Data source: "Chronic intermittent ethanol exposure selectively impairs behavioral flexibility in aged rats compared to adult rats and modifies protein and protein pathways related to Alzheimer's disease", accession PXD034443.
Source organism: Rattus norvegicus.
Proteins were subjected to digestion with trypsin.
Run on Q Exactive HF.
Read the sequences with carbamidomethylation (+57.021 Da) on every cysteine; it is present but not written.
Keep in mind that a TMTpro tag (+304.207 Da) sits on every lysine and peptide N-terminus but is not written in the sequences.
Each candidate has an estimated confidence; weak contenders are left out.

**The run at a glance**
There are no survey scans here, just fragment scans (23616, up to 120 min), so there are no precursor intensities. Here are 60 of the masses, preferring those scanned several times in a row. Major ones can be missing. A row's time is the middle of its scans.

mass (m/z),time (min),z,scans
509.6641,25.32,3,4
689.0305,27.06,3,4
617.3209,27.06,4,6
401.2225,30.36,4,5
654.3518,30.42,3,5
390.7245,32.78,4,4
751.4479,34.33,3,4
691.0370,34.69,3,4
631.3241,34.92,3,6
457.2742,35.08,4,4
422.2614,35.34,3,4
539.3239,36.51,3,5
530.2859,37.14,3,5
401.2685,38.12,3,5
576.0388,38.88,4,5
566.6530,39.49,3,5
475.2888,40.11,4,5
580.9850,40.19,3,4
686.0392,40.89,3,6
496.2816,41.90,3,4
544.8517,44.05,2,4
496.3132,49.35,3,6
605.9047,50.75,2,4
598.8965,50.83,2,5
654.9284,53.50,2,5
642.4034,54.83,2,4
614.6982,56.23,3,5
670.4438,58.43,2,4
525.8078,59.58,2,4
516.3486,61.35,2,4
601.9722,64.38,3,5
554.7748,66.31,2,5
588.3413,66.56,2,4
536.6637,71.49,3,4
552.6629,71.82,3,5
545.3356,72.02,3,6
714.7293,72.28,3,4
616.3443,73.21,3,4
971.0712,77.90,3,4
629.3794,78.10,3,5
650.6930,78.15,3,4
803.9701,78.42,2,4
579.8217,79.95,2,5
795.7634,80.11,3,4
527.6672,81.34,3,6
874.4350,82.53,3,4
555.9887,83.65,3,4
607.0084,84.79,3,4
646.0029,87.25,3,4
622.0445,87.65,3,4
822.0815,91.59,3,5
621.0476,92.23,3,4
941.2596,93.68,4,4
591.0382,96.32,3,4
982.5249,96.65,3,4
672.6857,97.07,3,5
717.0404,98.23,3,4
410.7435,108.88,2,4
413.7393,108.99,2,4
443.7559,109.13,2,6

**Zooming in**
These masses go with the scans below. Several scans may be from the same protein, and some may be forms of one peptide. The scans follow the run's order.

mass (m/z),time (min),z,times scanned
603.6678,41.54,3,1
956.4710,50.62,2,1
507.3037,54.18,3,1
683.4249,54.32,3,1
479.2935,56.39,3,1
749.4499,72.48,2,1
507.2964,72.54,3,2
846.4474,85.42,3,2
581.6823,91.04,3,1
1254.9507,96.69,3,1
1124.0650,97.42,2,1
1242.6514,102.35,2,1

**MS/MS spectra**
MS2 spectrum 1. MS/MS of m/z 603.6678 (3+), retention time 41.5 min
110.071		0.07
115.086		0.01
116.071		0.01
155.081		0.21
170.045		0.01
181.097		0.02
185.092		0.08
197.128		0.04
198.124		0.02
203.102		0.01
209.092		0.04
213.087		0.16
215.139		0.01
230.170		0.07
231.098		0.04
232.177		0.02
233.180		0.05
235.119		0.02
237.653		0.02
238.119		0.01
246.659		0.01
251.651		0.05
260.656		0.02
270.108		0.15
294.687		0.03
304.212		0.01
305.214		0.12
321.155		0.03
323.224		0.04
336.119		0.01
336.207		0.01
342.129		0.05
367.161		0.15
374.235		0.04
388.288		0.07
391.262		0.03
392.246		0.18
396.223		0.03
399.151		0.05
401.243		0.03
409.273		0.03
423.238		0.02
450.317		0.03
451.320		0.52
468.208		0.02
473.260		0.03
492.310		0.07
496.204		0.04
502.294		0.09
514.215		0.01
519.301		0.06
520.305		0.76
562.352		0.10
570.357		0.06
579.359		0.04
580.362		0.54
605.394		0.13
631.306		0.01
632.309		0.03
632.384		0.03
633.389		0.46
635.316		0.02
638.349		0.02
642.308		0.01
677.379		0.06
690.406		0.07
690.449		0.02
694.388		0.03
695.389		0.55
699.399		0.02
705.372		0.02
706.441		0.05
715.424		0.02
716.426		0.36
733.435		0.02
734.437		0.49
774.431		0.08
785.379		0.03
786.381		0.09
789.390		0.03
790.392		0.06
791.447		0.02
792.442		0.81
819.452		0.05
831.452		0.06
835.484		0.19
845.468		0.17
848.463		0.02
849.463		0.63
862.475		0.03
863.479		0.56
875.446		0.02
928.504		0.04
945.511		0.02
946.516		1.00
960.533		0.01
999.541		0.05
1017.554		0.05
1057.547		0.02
Best match: SQITEPGPDEK - 99%
Marked peaks: {"y(1)": 451.320, "y(2)": 580.362, "y(3)": 695.389, "y(4)": 792.442, "y(5)": 849.463, "y(6)": 946.516, "b(1)": 392.246, "b(2)": 520.305, "b(3)": 633.389, "b(4)": 734.437, "b(5)": 863.479, "b(6)": 960.533, "b(7)": 1017.554, "y(2)-H2O": 562.352, "y(3)-H2O": 677.379, "y(4)-H2O": 774.431, "y(5)-H2O": 831.452, "y(6)-H2O": 928.504, "y(7)-H2O": 1057.547, "b(2)-H2O": 502.294, "b(4)-H2O": 716.426, "b(5)-H2O": 845.468, "b(7)-H2O": 999.541, "a(2)": 492.310, "a(3)": 605.394, "a(4)": 706.441, "a(5)": 835.484, "internal PG": 155.081, "internal PD-CO": 185.092, "internal IT-H2O": 197.128, "internal TE-CO": 203.102, "internal PD": 213.087, "internal IT": 215.139, "internal TE": 231.098, "internal GPD": 270.108, "internal PDE": 342.129, "internal PGPD": 367.161, "internal GPDE": 399.151, "internal PGPDE": 496.204, "cleaved tag": 305.214}

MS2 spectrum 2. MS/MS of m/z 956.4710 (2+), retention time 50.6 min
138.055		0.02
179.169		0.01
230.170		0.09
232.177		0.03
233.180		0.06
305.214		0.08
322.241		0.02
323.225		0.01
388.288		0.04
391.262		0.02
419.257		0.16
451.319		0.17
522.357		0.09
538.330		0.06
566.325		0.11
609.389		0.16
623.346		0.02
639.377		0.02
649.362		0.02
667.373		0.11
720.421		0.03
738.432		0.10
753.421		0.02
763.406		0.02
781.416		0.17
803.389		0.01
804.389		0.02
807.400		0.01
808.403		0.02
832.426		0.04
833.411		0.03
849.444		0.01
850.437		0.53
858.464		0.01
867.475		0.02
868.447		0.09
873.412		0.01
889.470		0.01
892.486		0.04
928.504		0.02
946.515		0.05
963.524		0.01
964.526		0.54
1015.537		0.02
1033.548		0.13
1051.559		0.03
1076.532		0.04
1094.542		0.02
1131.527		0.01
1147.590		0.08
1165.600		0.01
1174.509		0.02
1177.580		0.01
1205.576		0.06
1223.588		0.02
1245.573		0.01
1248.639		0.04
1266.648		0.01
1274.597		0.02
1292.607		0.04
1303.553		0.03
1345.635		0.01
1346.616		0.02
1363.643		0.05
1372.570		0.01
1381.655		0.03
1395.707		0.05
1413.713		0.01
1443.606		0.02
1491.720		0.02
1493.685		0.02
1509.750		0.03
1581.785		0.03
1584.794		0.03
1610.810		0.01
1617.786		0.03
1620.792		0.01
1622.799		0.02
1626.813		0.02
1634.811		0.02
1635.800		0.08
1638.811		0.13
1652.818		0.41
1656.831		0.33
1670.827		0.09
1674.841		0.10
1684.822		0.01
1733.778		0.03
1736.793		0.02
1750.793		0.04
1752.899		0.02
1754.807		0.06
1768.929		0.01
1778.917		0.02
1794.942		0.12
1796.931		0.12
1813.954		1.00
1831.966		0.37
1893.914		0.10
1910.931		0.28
Best match: NFTNS[Phospho]PEESAK - 99%
Marked peaks: {"y(1)": 451.319, "y(2)": 522.357, "y(3)": 609.389, "y(4)": 738.432, "y(5)": 867.475, "y(6)": 964.526, "y(7)": 1131.527, "y(8)": 1245.573, "y(9)": 1346.616, "y(10)": 1493.685, "b(1)": 419.257, "b(2)": 566.325, "b(3)": 667.373, "b(4)": 781.416, "b(7)": 1174.509, "b(8)": 1303.553, "y(4)-H2O": 720.421, "y(6)-H2O": 946.515, "y(7)-H3PO4": 1033.548, "y(8)-H3PO4": 1147.590, "y(9)-H3PO4": 1248.639, "y(10)-H3PO4": 1395.707, "b(3)-H2O": 649.362, "b(4)-H2O": 763.406, "b(5)-H3PO4": 850.437, "b(7)-H3PO4": 1076.532, "b(8)-H3PO4": 1205.576, "b(9)-H3PO4": 1292.607, "b(9)-H2O": 1372.570, "b(10)-H3PO4": 1363.643, "b(10)-H2O": 1443.606, "a(1)": 391.262, "a(2)": 538.330, "a(3)": 639.377, "a(4)": 753.421, "cleaved tag": 305.214}

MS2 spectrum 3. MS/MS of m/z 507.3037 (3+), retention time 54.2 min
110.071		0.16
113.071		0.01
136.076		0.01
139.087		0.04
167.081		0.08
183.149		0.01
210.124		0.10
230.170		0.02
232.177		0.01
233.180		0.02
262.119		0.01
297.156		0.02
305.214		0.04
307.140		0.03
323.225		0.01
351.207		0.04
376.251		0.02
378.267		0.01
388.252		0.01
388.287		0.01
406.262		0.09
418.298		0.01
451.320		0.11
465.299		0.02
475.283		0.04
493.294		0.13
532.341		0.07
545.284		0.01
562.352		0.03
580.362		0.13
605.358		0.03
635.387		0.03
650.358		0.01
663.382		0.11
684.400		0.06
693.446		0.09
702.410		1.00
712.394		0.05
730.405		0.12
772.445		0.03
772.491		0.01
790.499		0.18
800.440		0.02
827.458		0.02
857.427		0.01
Best match: TSAS[Dehydrated]PPLEK - 80%; alternatively anything else - 20%
Marked peaks: {"y(1)": 451.320, "y(2)": 580.362, "y(3)": 693.446, "y(4)": 790.499, "b(1)": 406.262, "b(2)": 493.294, "b(5)": 730.405, "b(6)": 827.458, "y(2)-H2O": 562.352, "y(4)-H2O": 772.491, "b(2)-H2O": 475.283, "b(5)-H2O": 712.394, "a(1)": 378.267, "a(2)": 465.299, "a(5)": 702.410, "cleaved tag": 305.214}

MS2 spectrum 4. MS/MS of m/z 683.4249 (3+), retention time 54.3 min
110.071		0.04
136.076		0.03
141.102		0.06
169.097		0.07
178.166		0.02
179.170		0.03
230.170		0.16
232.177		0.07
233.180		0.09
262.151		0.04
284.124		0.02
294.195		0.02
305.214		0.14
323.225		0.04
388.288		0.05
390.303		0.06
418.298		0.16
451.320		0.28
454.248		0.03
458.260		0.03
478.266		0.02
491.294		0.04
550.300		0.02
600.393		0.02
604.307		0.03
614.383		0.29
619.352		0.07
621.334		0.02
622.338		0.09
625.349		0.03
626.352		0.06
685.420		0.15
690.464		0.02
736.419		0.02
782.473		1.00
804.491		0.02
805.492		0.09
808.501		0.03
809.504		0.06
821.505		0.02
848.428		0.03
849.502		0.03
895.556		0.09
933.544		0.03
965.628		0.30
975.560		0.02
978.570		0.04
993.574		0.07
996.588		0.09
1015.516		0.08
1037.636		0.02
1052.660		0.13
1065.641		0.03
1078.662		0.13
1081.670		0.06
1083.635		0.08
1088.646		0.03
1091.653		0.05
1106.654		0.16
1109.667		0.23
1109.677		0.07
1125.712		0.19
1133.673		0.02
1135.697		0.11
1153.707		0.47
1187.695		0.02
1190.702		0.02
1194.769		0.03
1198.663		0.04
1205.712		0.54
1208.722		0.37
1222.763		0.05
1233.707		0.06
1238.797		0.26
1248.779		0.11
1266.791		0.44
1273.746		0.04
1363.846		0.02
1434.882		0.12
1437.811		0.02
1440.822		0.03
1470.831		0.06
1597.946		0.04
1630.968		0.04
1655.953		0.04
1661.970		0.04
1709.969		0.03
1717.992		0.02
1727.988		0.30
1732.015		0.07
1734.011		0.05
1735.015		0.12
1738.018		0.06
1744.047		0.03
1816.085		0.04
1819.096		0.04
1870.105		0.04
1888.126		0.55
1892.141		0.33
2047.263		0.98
Best match: IKDSTLPAYK - 99%
Marked peaks: {"y(1)": 451.320, "y(2)": 614.383, "y(3)": 685.420, "y(4)": 782.473, "y(5)": 895.556, "y(7)": 1083.635, "y(8)": 1198.663, "y(9)": 1630.968, "b(1)": 418.298, "b(3)": 965.628, "b(4)": 1052.660, "b(5)": 1153.707, "b(6)": 1266.791, "b(7)": 1363.846, "b(8)": 1434.882, "b(9)": 1597.946, "b(5)-H2O": 1135.697, "b(6)-H2O": 1248.779, "a(1)": 390.303, "a(5)": 1125.712, "a(6)": 1238.797, "internal KDST": 736.419, "immonium Y": 136.076, "cleaved tag": 305.214}

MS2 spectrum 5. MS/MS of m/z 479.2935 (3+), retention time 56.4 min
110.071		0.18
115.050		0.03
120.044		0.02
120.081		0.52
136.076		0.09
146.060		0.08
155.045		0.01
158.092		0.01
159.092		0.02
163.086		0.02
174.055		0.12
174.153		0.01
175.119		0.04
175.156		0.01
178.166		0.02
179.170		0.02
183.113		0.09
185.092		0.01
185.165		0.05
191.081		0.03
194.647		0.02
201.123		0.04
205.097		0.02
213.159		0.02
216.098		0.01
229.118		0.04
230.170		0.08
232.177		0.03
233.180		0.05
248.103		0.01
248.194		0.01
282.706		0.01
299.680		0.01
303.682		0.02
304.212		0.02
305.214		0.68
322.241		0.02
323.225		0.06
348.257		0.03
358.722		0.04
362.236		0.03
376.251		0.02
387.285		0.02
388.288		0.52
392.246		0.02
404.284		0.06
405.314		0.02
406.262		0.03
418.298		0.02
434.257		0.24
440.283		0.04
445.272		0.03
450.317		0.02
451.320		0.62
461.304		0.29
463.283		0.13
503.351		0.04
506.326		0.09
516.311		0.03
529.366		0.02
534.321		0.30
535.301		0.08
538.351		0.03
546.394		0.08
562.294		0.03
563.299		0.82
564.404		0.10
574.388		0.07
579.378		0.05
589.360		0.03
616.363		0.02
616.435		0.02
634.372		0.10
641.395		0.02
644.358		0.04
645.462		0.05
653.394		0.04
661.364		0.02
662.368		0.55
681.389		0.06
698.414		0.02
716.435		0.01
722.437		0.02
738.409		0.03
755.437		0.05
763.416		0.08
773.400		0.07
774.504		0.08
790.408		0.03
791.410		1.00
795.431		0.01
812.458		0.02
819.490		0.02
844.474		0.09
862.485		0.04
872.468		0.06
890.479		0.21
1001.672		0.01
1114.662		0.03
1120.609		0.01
Best match: unidentified

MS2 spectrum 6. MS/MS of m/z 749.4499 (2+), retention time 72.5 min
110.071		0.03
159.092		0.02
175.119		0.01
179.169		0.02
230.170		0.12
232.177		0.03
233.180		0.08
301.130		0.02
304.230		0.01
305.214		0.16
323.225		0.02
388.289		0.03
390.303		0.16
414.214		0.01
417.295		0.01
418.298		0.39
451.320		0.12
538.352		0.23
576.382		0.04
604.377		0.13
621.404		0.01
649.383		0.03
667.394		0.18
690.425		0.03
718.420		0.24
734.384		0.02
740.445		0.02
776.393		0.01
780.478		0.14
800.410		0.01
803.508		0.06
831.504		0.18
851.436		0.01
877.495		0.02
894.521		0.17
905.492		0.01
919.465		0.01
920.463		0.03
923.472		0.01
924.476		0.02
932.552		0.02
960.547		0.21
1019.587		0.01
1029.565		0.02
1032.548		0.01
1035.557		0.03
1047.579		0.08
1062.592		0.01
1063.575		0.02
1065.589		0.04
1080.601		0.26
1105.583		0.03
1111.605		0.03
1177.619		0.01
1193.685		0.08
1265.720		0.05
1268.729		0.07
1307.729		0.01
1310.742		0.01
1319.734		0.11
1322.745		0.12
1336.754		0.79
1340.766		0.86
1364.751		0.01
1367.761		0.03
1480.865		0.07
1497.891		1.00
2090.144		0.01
Best match: LWNLESK - 99%
Marked peaks: {"y(1)": 451.320, "y(2)": 538.352, "y(3)": 667.394, "y(4)": 780.478, "y(5)": 894.521, "y(6)": 1080.601, "b(1)": 418.298, "b(2)": 604.377, "b(3)": 718.420, "b(4)": 831.504, "b(5)": 960.547, "b(6)": 1047.579, "y(3)-H2O": 649.383, "y(5)-NH3": 877.495, "y(6)-H2O": 1062.592, "y(6)-NH3": 1063.575, "b(6)-H2O": 1029.565, "a(1)": 390.303, "a(2)": 576.382, "a(3)": 690.425, "a(4)": 803.508, "a(5)": 932.552, "a(6)": 1019.587, "p-H2O++": 740.445, "p": 1497.891, "internal WNL": 414.214, "immonium W": 159.092, "cleaved tag": 305.214}

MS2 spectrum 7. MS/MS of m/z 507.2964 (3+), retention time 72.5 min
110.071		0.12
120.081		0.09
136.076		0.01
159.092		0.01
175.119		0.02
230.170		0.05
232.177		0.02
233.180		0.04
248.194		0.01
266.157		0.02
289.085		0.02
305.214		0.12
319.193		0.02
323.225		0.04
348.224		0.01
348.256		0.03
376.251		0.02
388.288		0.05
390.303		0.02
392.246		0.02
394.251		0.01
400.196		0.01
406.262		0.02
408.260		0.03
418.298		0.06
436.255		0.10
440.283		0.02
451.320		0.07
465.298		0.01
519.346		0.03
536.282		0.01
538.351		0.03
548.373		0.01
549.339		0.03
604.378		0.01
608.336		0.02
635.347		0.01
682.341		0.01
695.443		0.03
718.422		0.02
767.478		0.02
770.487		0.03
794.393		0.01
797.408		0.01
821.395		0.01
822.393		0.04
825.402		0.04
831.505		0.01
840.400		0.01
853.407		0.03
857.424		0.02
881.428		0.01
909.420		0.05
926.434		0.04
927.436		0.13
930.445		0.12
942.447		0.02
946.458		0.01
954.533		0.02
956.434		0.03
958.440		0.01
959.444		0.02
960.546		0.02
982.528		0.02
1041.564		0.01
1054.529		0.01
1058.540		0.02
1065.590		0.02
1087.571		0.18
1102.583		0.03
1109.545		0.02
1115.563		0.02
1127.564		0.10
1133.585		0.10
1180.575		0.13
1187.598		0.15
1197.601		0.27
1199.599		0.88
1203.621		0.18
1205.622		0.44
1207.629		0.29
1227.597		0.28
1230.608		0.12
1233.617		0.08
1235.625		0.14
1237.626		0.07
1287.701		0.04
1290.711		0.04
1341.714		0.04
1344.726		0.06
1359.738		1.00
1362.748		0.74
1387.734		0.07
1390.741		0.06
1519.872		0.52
Best match: LWNLESK with a sodium ion in place of a proton (+21.982 Da) (unlocalised) - 40%; alternatively anything else - 60%
Marked peaks: {"y(1)": 451.320, "y(2)": 538.351, "y(6)": 1102.583, "b(1)": 418.298, "b(2)": 604.378, "b(3)": 718.422, "b(4)": 831.505, "b(5)": 982.528, "a(1)": 390.303, "a(5)": 954.533, "p": 1519.872, "immonium W": 159.092, "cleaved tag": 305.214}

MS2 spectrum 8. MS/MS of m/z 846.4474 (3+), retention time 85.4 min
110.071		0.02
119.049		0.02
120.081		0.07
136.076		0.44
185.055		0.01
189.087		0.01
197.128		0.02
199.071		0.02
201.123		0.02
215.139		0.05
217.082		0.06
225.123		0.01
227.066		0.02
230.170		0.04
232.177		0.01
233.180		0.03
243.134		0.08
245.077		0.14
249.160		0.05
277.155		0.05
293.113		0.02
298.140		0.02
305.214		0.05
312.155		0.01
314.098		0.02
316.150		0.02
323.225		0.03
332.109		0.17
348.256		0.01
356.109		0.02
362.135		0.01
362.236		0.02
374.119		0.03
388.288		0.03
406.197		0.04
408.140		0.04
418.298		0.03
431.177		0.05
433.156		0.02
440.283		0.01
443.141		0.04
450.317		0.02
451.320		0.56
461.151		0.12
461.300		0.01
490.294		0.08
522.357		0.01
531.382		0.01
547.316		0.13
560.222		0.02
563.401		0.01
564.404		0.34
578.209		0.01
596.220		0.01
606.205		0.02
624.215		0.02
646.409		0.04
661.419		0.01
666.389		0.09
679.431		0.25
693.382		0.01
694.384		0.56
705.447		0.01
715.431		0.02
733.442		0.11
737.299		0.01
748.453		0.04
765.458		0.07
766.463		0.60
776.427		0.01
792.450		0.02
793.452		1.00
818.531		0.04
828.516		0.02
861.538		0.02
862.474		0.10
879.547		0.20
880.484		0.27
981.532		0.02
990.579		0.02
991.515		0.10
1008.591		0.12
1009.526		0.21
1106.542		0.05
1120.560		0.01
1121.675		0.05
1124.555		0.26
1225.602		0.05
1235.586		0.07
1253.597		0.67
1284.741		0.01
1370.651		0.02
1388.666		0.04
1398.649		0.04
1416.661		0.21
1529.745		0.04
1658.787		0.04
Best match: GQGFVSEDEYLEISDIK - 99%
Marked peaks: {"y(1)": 451.320, "y(2)": 564.404, "y(3)": 679.431, "y(4)": 766.463, "y(5)": 879.547, "y(6)": 1008.591, "y(7)": 1121.675, "y(8)": 1284.741, "b(1)": 362.236, "b(2)": 490.294, "b(3)": 547.316, "b(4)": 694.384, "b(5)": 793.452, "b(6)": 880.484, "b(7)": 1009.526, "b(8)": 1124.555, "b(9)": 1253.597, "b(10)": 1416.661, "b(11)": 1529.745, "b(12)": 1658.787, "y(3)-H2O": 661.419, "y(4)-H2O": 748.453, "y(5)-H2O": 861.538, "y(6)-H2O": 990.579, "b(5)-NH3": 776.427, "b(6)-H2O": 862.474, "b(7)-H2O": 991.515, "b(8)-H2O": 1106.542, "b(9)-H2O": 1235.586, "b(10)-H2O": 1398.649, "a(4)": 666.389, "a(5)": 765.458, "a(7)": 981.532, "a(9)": 1225.602, "a(10)": 1388.666, "internal SE-CO": 189.087, "internal SE-H2O": 199.071, "internal IS": 201.123, "internal LE-CO": 215.139, "internal SE": 217.082, "internal LE-H2O": 225.123, "internal ED-H2O": 227.066, "internal LE": 243.134, "internal ED": 245.077, "internal YL-CO": 249.160, "internal YL": 277.155, "internal EY": 293.113, "internal VSE-H2O": 298.140, "internal SED-H2O": 314.098, "internal VSE": 316.150, "internal SED": 332.109, "internal EDE-H2O": 356.109, "internal EDE": 374.119, "internal EYL": 406.197, "internal DEY": 408.140, "internal VSED": 431.177, "internal SEDE": 461.151, "immonium F": 120.081, "immonium Y": 136.076, "cleaved tag": 305.214}

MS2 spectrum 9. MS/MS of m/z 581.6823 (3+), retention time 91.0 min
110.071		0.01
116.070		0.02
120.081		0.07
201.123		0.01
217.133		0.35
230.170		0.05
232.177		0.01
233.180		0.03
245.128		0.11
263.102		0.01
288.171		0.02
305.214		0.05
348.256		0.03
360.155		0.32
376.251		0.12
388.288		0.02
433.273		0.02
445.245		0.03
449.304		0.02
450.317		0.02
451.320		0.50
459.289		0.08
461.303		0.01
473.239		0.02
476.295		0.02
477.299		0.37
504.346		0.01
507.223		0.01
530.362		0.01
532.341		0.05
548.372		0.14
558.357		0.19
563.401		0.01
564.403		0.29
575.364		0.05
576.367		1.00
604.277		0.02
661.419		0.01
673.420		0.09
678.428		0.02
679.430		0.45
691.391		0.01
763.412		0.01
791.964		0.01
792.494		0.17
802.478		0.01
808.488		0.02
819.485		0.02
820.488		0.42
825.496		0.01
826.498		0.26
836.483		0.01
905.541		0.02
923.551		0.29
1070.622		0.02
Best match: ATVPFPFDIK - 99%
Marked peaks: {"y(1)": 451.320, "y(2)": 564.403, "y(3)": 679.430, "y(4)": 826.498, "y(5)": 923.551, "y(6)": 1070.622, "b(1)": 376.251, "b(2)": 477.299, "b(3)": 576.367, "b(4)": 673.420, "b(5)": 820.488, "y(3)-H2O": 661.419, "y(4)-H2O": 808.488, "y(5)-H2O": 905.541, "b(2)-H2O": 459.289, "b(3)-H2O": 558.357, "b(5)-H2O": 802.478, "a(1)": 348.256, "a(2)": 449.304, "a(3)": 548.372, "a(5)": 792.494, "internal TV": 201.123, "internal PF-CO": 217.133, "internal PF": 245.128, "internal FD": 263.102, "internal PFD": 360.155, "internal TVPF": 445.245, "internal PFDI": 473.239, "internal FPFD": 507.223, "internal PFPFD": 604.277, "immonium F": 120.081, "cleaved tag": 305.214}

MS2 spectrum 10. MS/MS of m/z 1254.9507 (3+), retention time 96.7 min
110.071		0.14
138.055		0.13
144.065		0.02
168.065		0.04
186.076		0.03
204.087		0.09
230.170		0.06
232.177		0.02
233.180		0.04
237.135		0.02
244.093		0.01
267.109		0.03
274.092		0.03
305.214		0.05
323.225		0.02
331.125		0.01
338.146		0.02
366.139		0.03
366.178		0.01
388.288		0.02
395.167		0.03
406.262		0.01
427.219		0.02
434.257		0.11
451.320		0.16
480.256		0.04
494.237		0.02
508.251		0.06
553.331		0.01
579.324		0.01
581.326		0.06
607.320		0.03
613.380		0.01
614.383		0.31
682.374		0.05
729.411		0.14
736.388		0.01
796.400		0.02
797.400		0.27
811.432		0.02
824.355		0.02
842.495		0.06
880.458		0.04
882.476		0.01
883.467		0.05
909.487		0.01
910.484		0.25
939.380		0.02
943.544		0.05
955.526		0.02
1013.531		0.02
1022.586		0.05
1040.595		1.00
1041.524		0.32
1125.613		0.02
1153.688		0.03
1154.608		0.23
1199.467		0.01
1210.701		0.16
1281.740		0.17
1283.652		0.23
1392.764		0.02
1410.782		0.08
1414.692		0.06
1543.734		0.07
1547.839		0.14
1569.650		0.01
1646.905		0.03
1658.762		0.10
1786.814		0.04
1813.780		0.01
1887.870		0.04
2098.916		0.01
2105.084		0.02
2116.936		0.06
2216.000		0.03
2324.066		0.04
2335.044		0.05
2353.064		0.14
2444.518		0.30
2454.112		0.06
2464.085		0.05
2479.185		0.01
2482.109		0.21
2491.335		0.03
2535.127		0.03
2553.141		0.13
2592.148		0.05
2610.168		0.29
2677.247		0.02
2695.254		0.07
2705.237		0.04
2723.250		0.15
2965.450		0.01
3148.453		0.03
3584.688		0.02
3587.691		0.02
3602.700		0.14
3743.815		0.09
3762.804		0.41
Best match: EFTDLMIEMEDQTNDVHEAGIPTLDYK - 99%
Marked peaks: {"y(1)": 451.320, "y(2)": 614.383, "y(3)": 729.411, "y(4)": 842.495, "y(5)": 943.544, "y(6)": 1040.595, "y(7)": 1153.688, "y(8)": 1210.701, "y(9)": 1281.740, "y(10)": 1410.782, "y(11)": 1547.839, "y(12)": 1646.905, "y(16)": 2105.084, "b(1)": 434.257, "b(2)": 581.326, "b(3)": 682.374, "b(4)": 797.400, "b(5)": 910.484, "b(6)": 1041.524, "b(7)": 1154.608, "b(8)": 1283.652, "b(9)": 1414.692, "b(10)": 1543.734, "b(11)": 1658.762, "b(12)": 1786.814, "b(13)": 1887.870, "b(15)": 2116.936, "b(16)": 2216.000, "b(17)": 2353.064, "b(18)": 2482.109, "b(19)": 2553.141, "b(20)": 2610.168, "b(21)": 2723.250, "y(6)-H2O": 1022.586, "y(10)-H2O": 1392.764, "b(15)-H2O": 2098.916, "b(17)-H2O": 2335.044, "b(18)-H2O": 2464.085, "b(19)-H2O": 2535.127, "b(20)-H2O": 2592.148, "b(21)-H2O": 2705.237, "a(1)": 406.262, "a(2)": 553.331, "a(6)": 1013.531, "a(18)": 2454.112, "a(21)": 2695.254, "internal VH": 237.135, "internal DQ": 244.093, "internal HE": 267.109, "internal TND": 331.125, "internal HEA": 338.146, "internal VHE": 366.178, "internal HEAG": 395.167, "internal PTLD": 427.219, "immonium H": 110.071, "cleaved tag": 305.214}

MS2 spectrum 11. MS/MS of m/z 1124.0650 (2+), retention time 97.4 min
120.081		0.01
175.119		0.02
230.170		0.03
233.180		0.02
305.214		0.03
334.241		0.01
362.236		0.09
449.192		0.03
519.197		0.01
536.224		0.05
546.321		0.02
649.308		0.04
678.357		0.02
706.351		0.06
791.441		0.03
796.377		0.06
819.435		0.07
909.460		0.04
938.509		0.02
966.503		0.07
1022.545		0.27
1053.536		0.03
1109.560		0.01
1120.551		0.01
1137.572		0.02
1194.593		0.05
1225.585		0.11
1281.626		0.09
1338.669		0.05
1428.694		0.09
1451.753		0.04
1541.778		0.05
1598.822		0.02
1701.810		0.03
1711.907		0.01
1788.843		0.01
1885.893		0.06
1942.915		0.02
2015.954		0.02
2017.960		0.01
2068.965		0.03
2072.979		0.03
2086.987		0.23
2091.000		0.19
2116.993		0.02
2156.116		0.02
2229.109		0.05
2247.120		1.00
Best match: GPSCLFSGDLLFLSGCGR - 99%
Marked peaks: {"y(1)": 175.119, "y(4)": 449.192, "y(5)": 536.224, "y(6)": 649.308, "y(7)": 796.377, "y(8)": 909.460, "y(9)": 1022.545, "y(10)": 1137.572, "y(11)": 1194.593, "y(12)": 1281.626, "y(13)": 1428.694, "y(14)": 1541.778, "y(15)": 1701.810, "y(16)": 1788.843, "y(17)": 1885.893, "b(1)": 362.236, "b(3)": 546.321, "b(4)": 706.351, "b(5)": 819.435, "b(6)": 966.503, "b(7)": 1053.536, "b(9)": 1225.585, "b(10)": 1338.669, "b(11)": 1451.753, "b(12)": 1598.822, "b(13)": 1711.907, "y(5)-NH3": 519.197, "y(10)-NH3": 1120.551, "a(1)": 334.241, "a(4)": 678.357, "a(5)": 791.441, "a(6)": 938.509, "p": 2247.120, "immonium F": 120.081, "cleaved tag": 305.214}

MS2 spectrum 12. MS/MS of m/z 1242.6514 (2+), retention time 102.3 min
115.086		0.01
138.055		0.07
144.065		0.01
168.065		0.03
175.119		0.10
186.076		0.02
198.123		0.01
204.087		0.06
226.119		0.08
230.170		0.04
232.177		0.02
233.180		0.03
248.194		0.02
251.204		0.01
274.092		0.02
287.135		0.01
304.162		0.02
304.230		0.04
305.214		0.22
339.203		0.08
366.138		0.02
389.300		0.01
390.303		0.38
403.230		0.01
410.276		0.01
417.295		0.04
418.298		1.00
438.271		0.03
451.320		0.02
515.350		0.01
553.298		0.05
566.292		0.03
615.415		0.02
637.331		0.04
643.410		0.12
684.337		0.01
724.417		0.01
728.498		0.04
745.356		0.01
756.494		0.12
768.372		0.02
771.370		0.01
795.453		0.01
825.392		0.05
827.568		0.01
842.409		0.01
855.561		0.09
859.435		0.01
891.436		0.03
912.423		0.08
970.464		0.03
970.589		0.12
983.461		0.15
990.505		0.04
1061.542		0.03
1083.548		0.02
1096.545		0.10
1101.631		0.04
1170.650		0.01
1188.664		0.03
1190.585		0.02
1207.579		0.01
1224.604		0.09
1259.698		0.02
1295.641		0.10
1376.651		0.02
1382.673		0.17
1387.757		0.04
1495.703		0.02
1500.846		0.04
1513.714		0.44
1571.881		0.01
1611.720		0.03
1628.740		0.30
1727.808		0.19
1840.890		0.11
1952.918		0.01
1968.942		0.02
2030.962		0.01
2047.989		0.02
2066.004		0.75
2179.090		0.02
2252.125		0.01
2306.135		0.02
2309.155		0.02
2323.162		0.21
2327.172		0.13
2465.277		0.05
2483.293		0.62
Best match: LPQLVDMSAQIASGMAYVER at M+1 - 99%
Marked peaks: {"y(1)": 175.119, "y(2)": 304.162, "y(3)": 403.230, "y(4)": 566.292, "y(5)": 637.331, "y(6)": 768.372, "y(7)": 825.392, "y(8)": 912.423, "y(9)": 983.461, "y(10)": 1096.545, "y(11)": 1224.604, "y(12)": 1295.641, "y(13)": 1382.673, "y(14)": 1513.714, "y(15)": 1628.740, "y(16)": 1727.808, "y(17)": 1840.890, "y(18)": 1968.942, "y(19)": 2066.004, "b(1)": 418.298, "b(2)": 515.350, "b(3)": 643.410, "b(4)": 756.494, "b(5)": 855.561, "b(6)": 970.589, "b(7)": 1101.631, "b(8)": 1188.664, "b(9)": 1259.698, "b(10)": 1387.757, "b(11)": 1500.846, "b(12)": 1571.881, "y(2)-NH3": 287.135, "y(11)-NH3": 1207.579, "y(14)-H2O": 1495.703, "y(15)-NH3": 1611.720, "y(19)-H2O": 2047.989, "b(8)-H2O": 1170.650, "a(1)": 390.303, "a(3)": 615.415, "a(4)": 728.498, "a(5)": 827.568, "p": 2483.293, "internal PQ-CO": 198.123, "internal PQ": 226.119, "internal PQL": 339.203, "internal PQLV": 438.271, "internal PQLVD": 553.298, "internal PQLVDM": 684.337, "cleaved tag": 305.214}

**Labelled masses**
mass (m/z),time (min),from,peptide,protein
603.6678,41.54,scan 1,SQITEPGPDEK,Impact
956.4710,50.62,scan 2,NFTNS[Phospho]PEESAK,Impact
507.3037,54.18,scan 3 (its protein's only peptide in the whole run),TSAS[Dehydrated]PPLEK (uncertain),"Nucks1, if the peptide is right (rests on one peptide)"
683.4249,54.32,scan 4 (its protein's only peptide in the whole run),IKDSTLPAYK,Mrpl3 (rests on one peptide)
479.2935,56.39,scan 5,unknown,-
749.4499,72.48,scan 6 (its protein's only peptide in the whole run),LWNLESK,Strn (rests on one peptide)
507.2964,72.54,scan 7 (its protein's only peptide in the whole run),LWNLESK with a sodium ion in place of a proton (+21.982 Da); the site is not settled (only a guess),"Strn, if the peptide is right (rests on one peptide)"
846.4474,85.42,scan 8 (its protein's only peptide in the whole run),GQGFVSEDEYLEISDIK,Opcml (rests on one peptide)
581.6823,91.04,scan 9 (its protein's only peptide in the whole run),ATVPFPFDIK,Lingo1 (rests on one peptide)
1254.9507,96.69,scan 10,EFTDLMIEMEDQTNDVHEAGIPTLDYK,Plxnb2
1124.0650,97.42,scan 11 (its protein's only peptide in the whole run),GPSCLFSGDLLFLSGCGR,Pnkd (rests on one peptide)
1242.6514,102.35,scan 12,LPQLVDMSAQIASGMAYVER at M+1,Src

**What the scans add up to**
- Scans 1 and 2: 2 peptides of Protein IMPACT (Impact, Q5GFD9). These scans cover residues 117-127 and 291-301 of its 317 residues.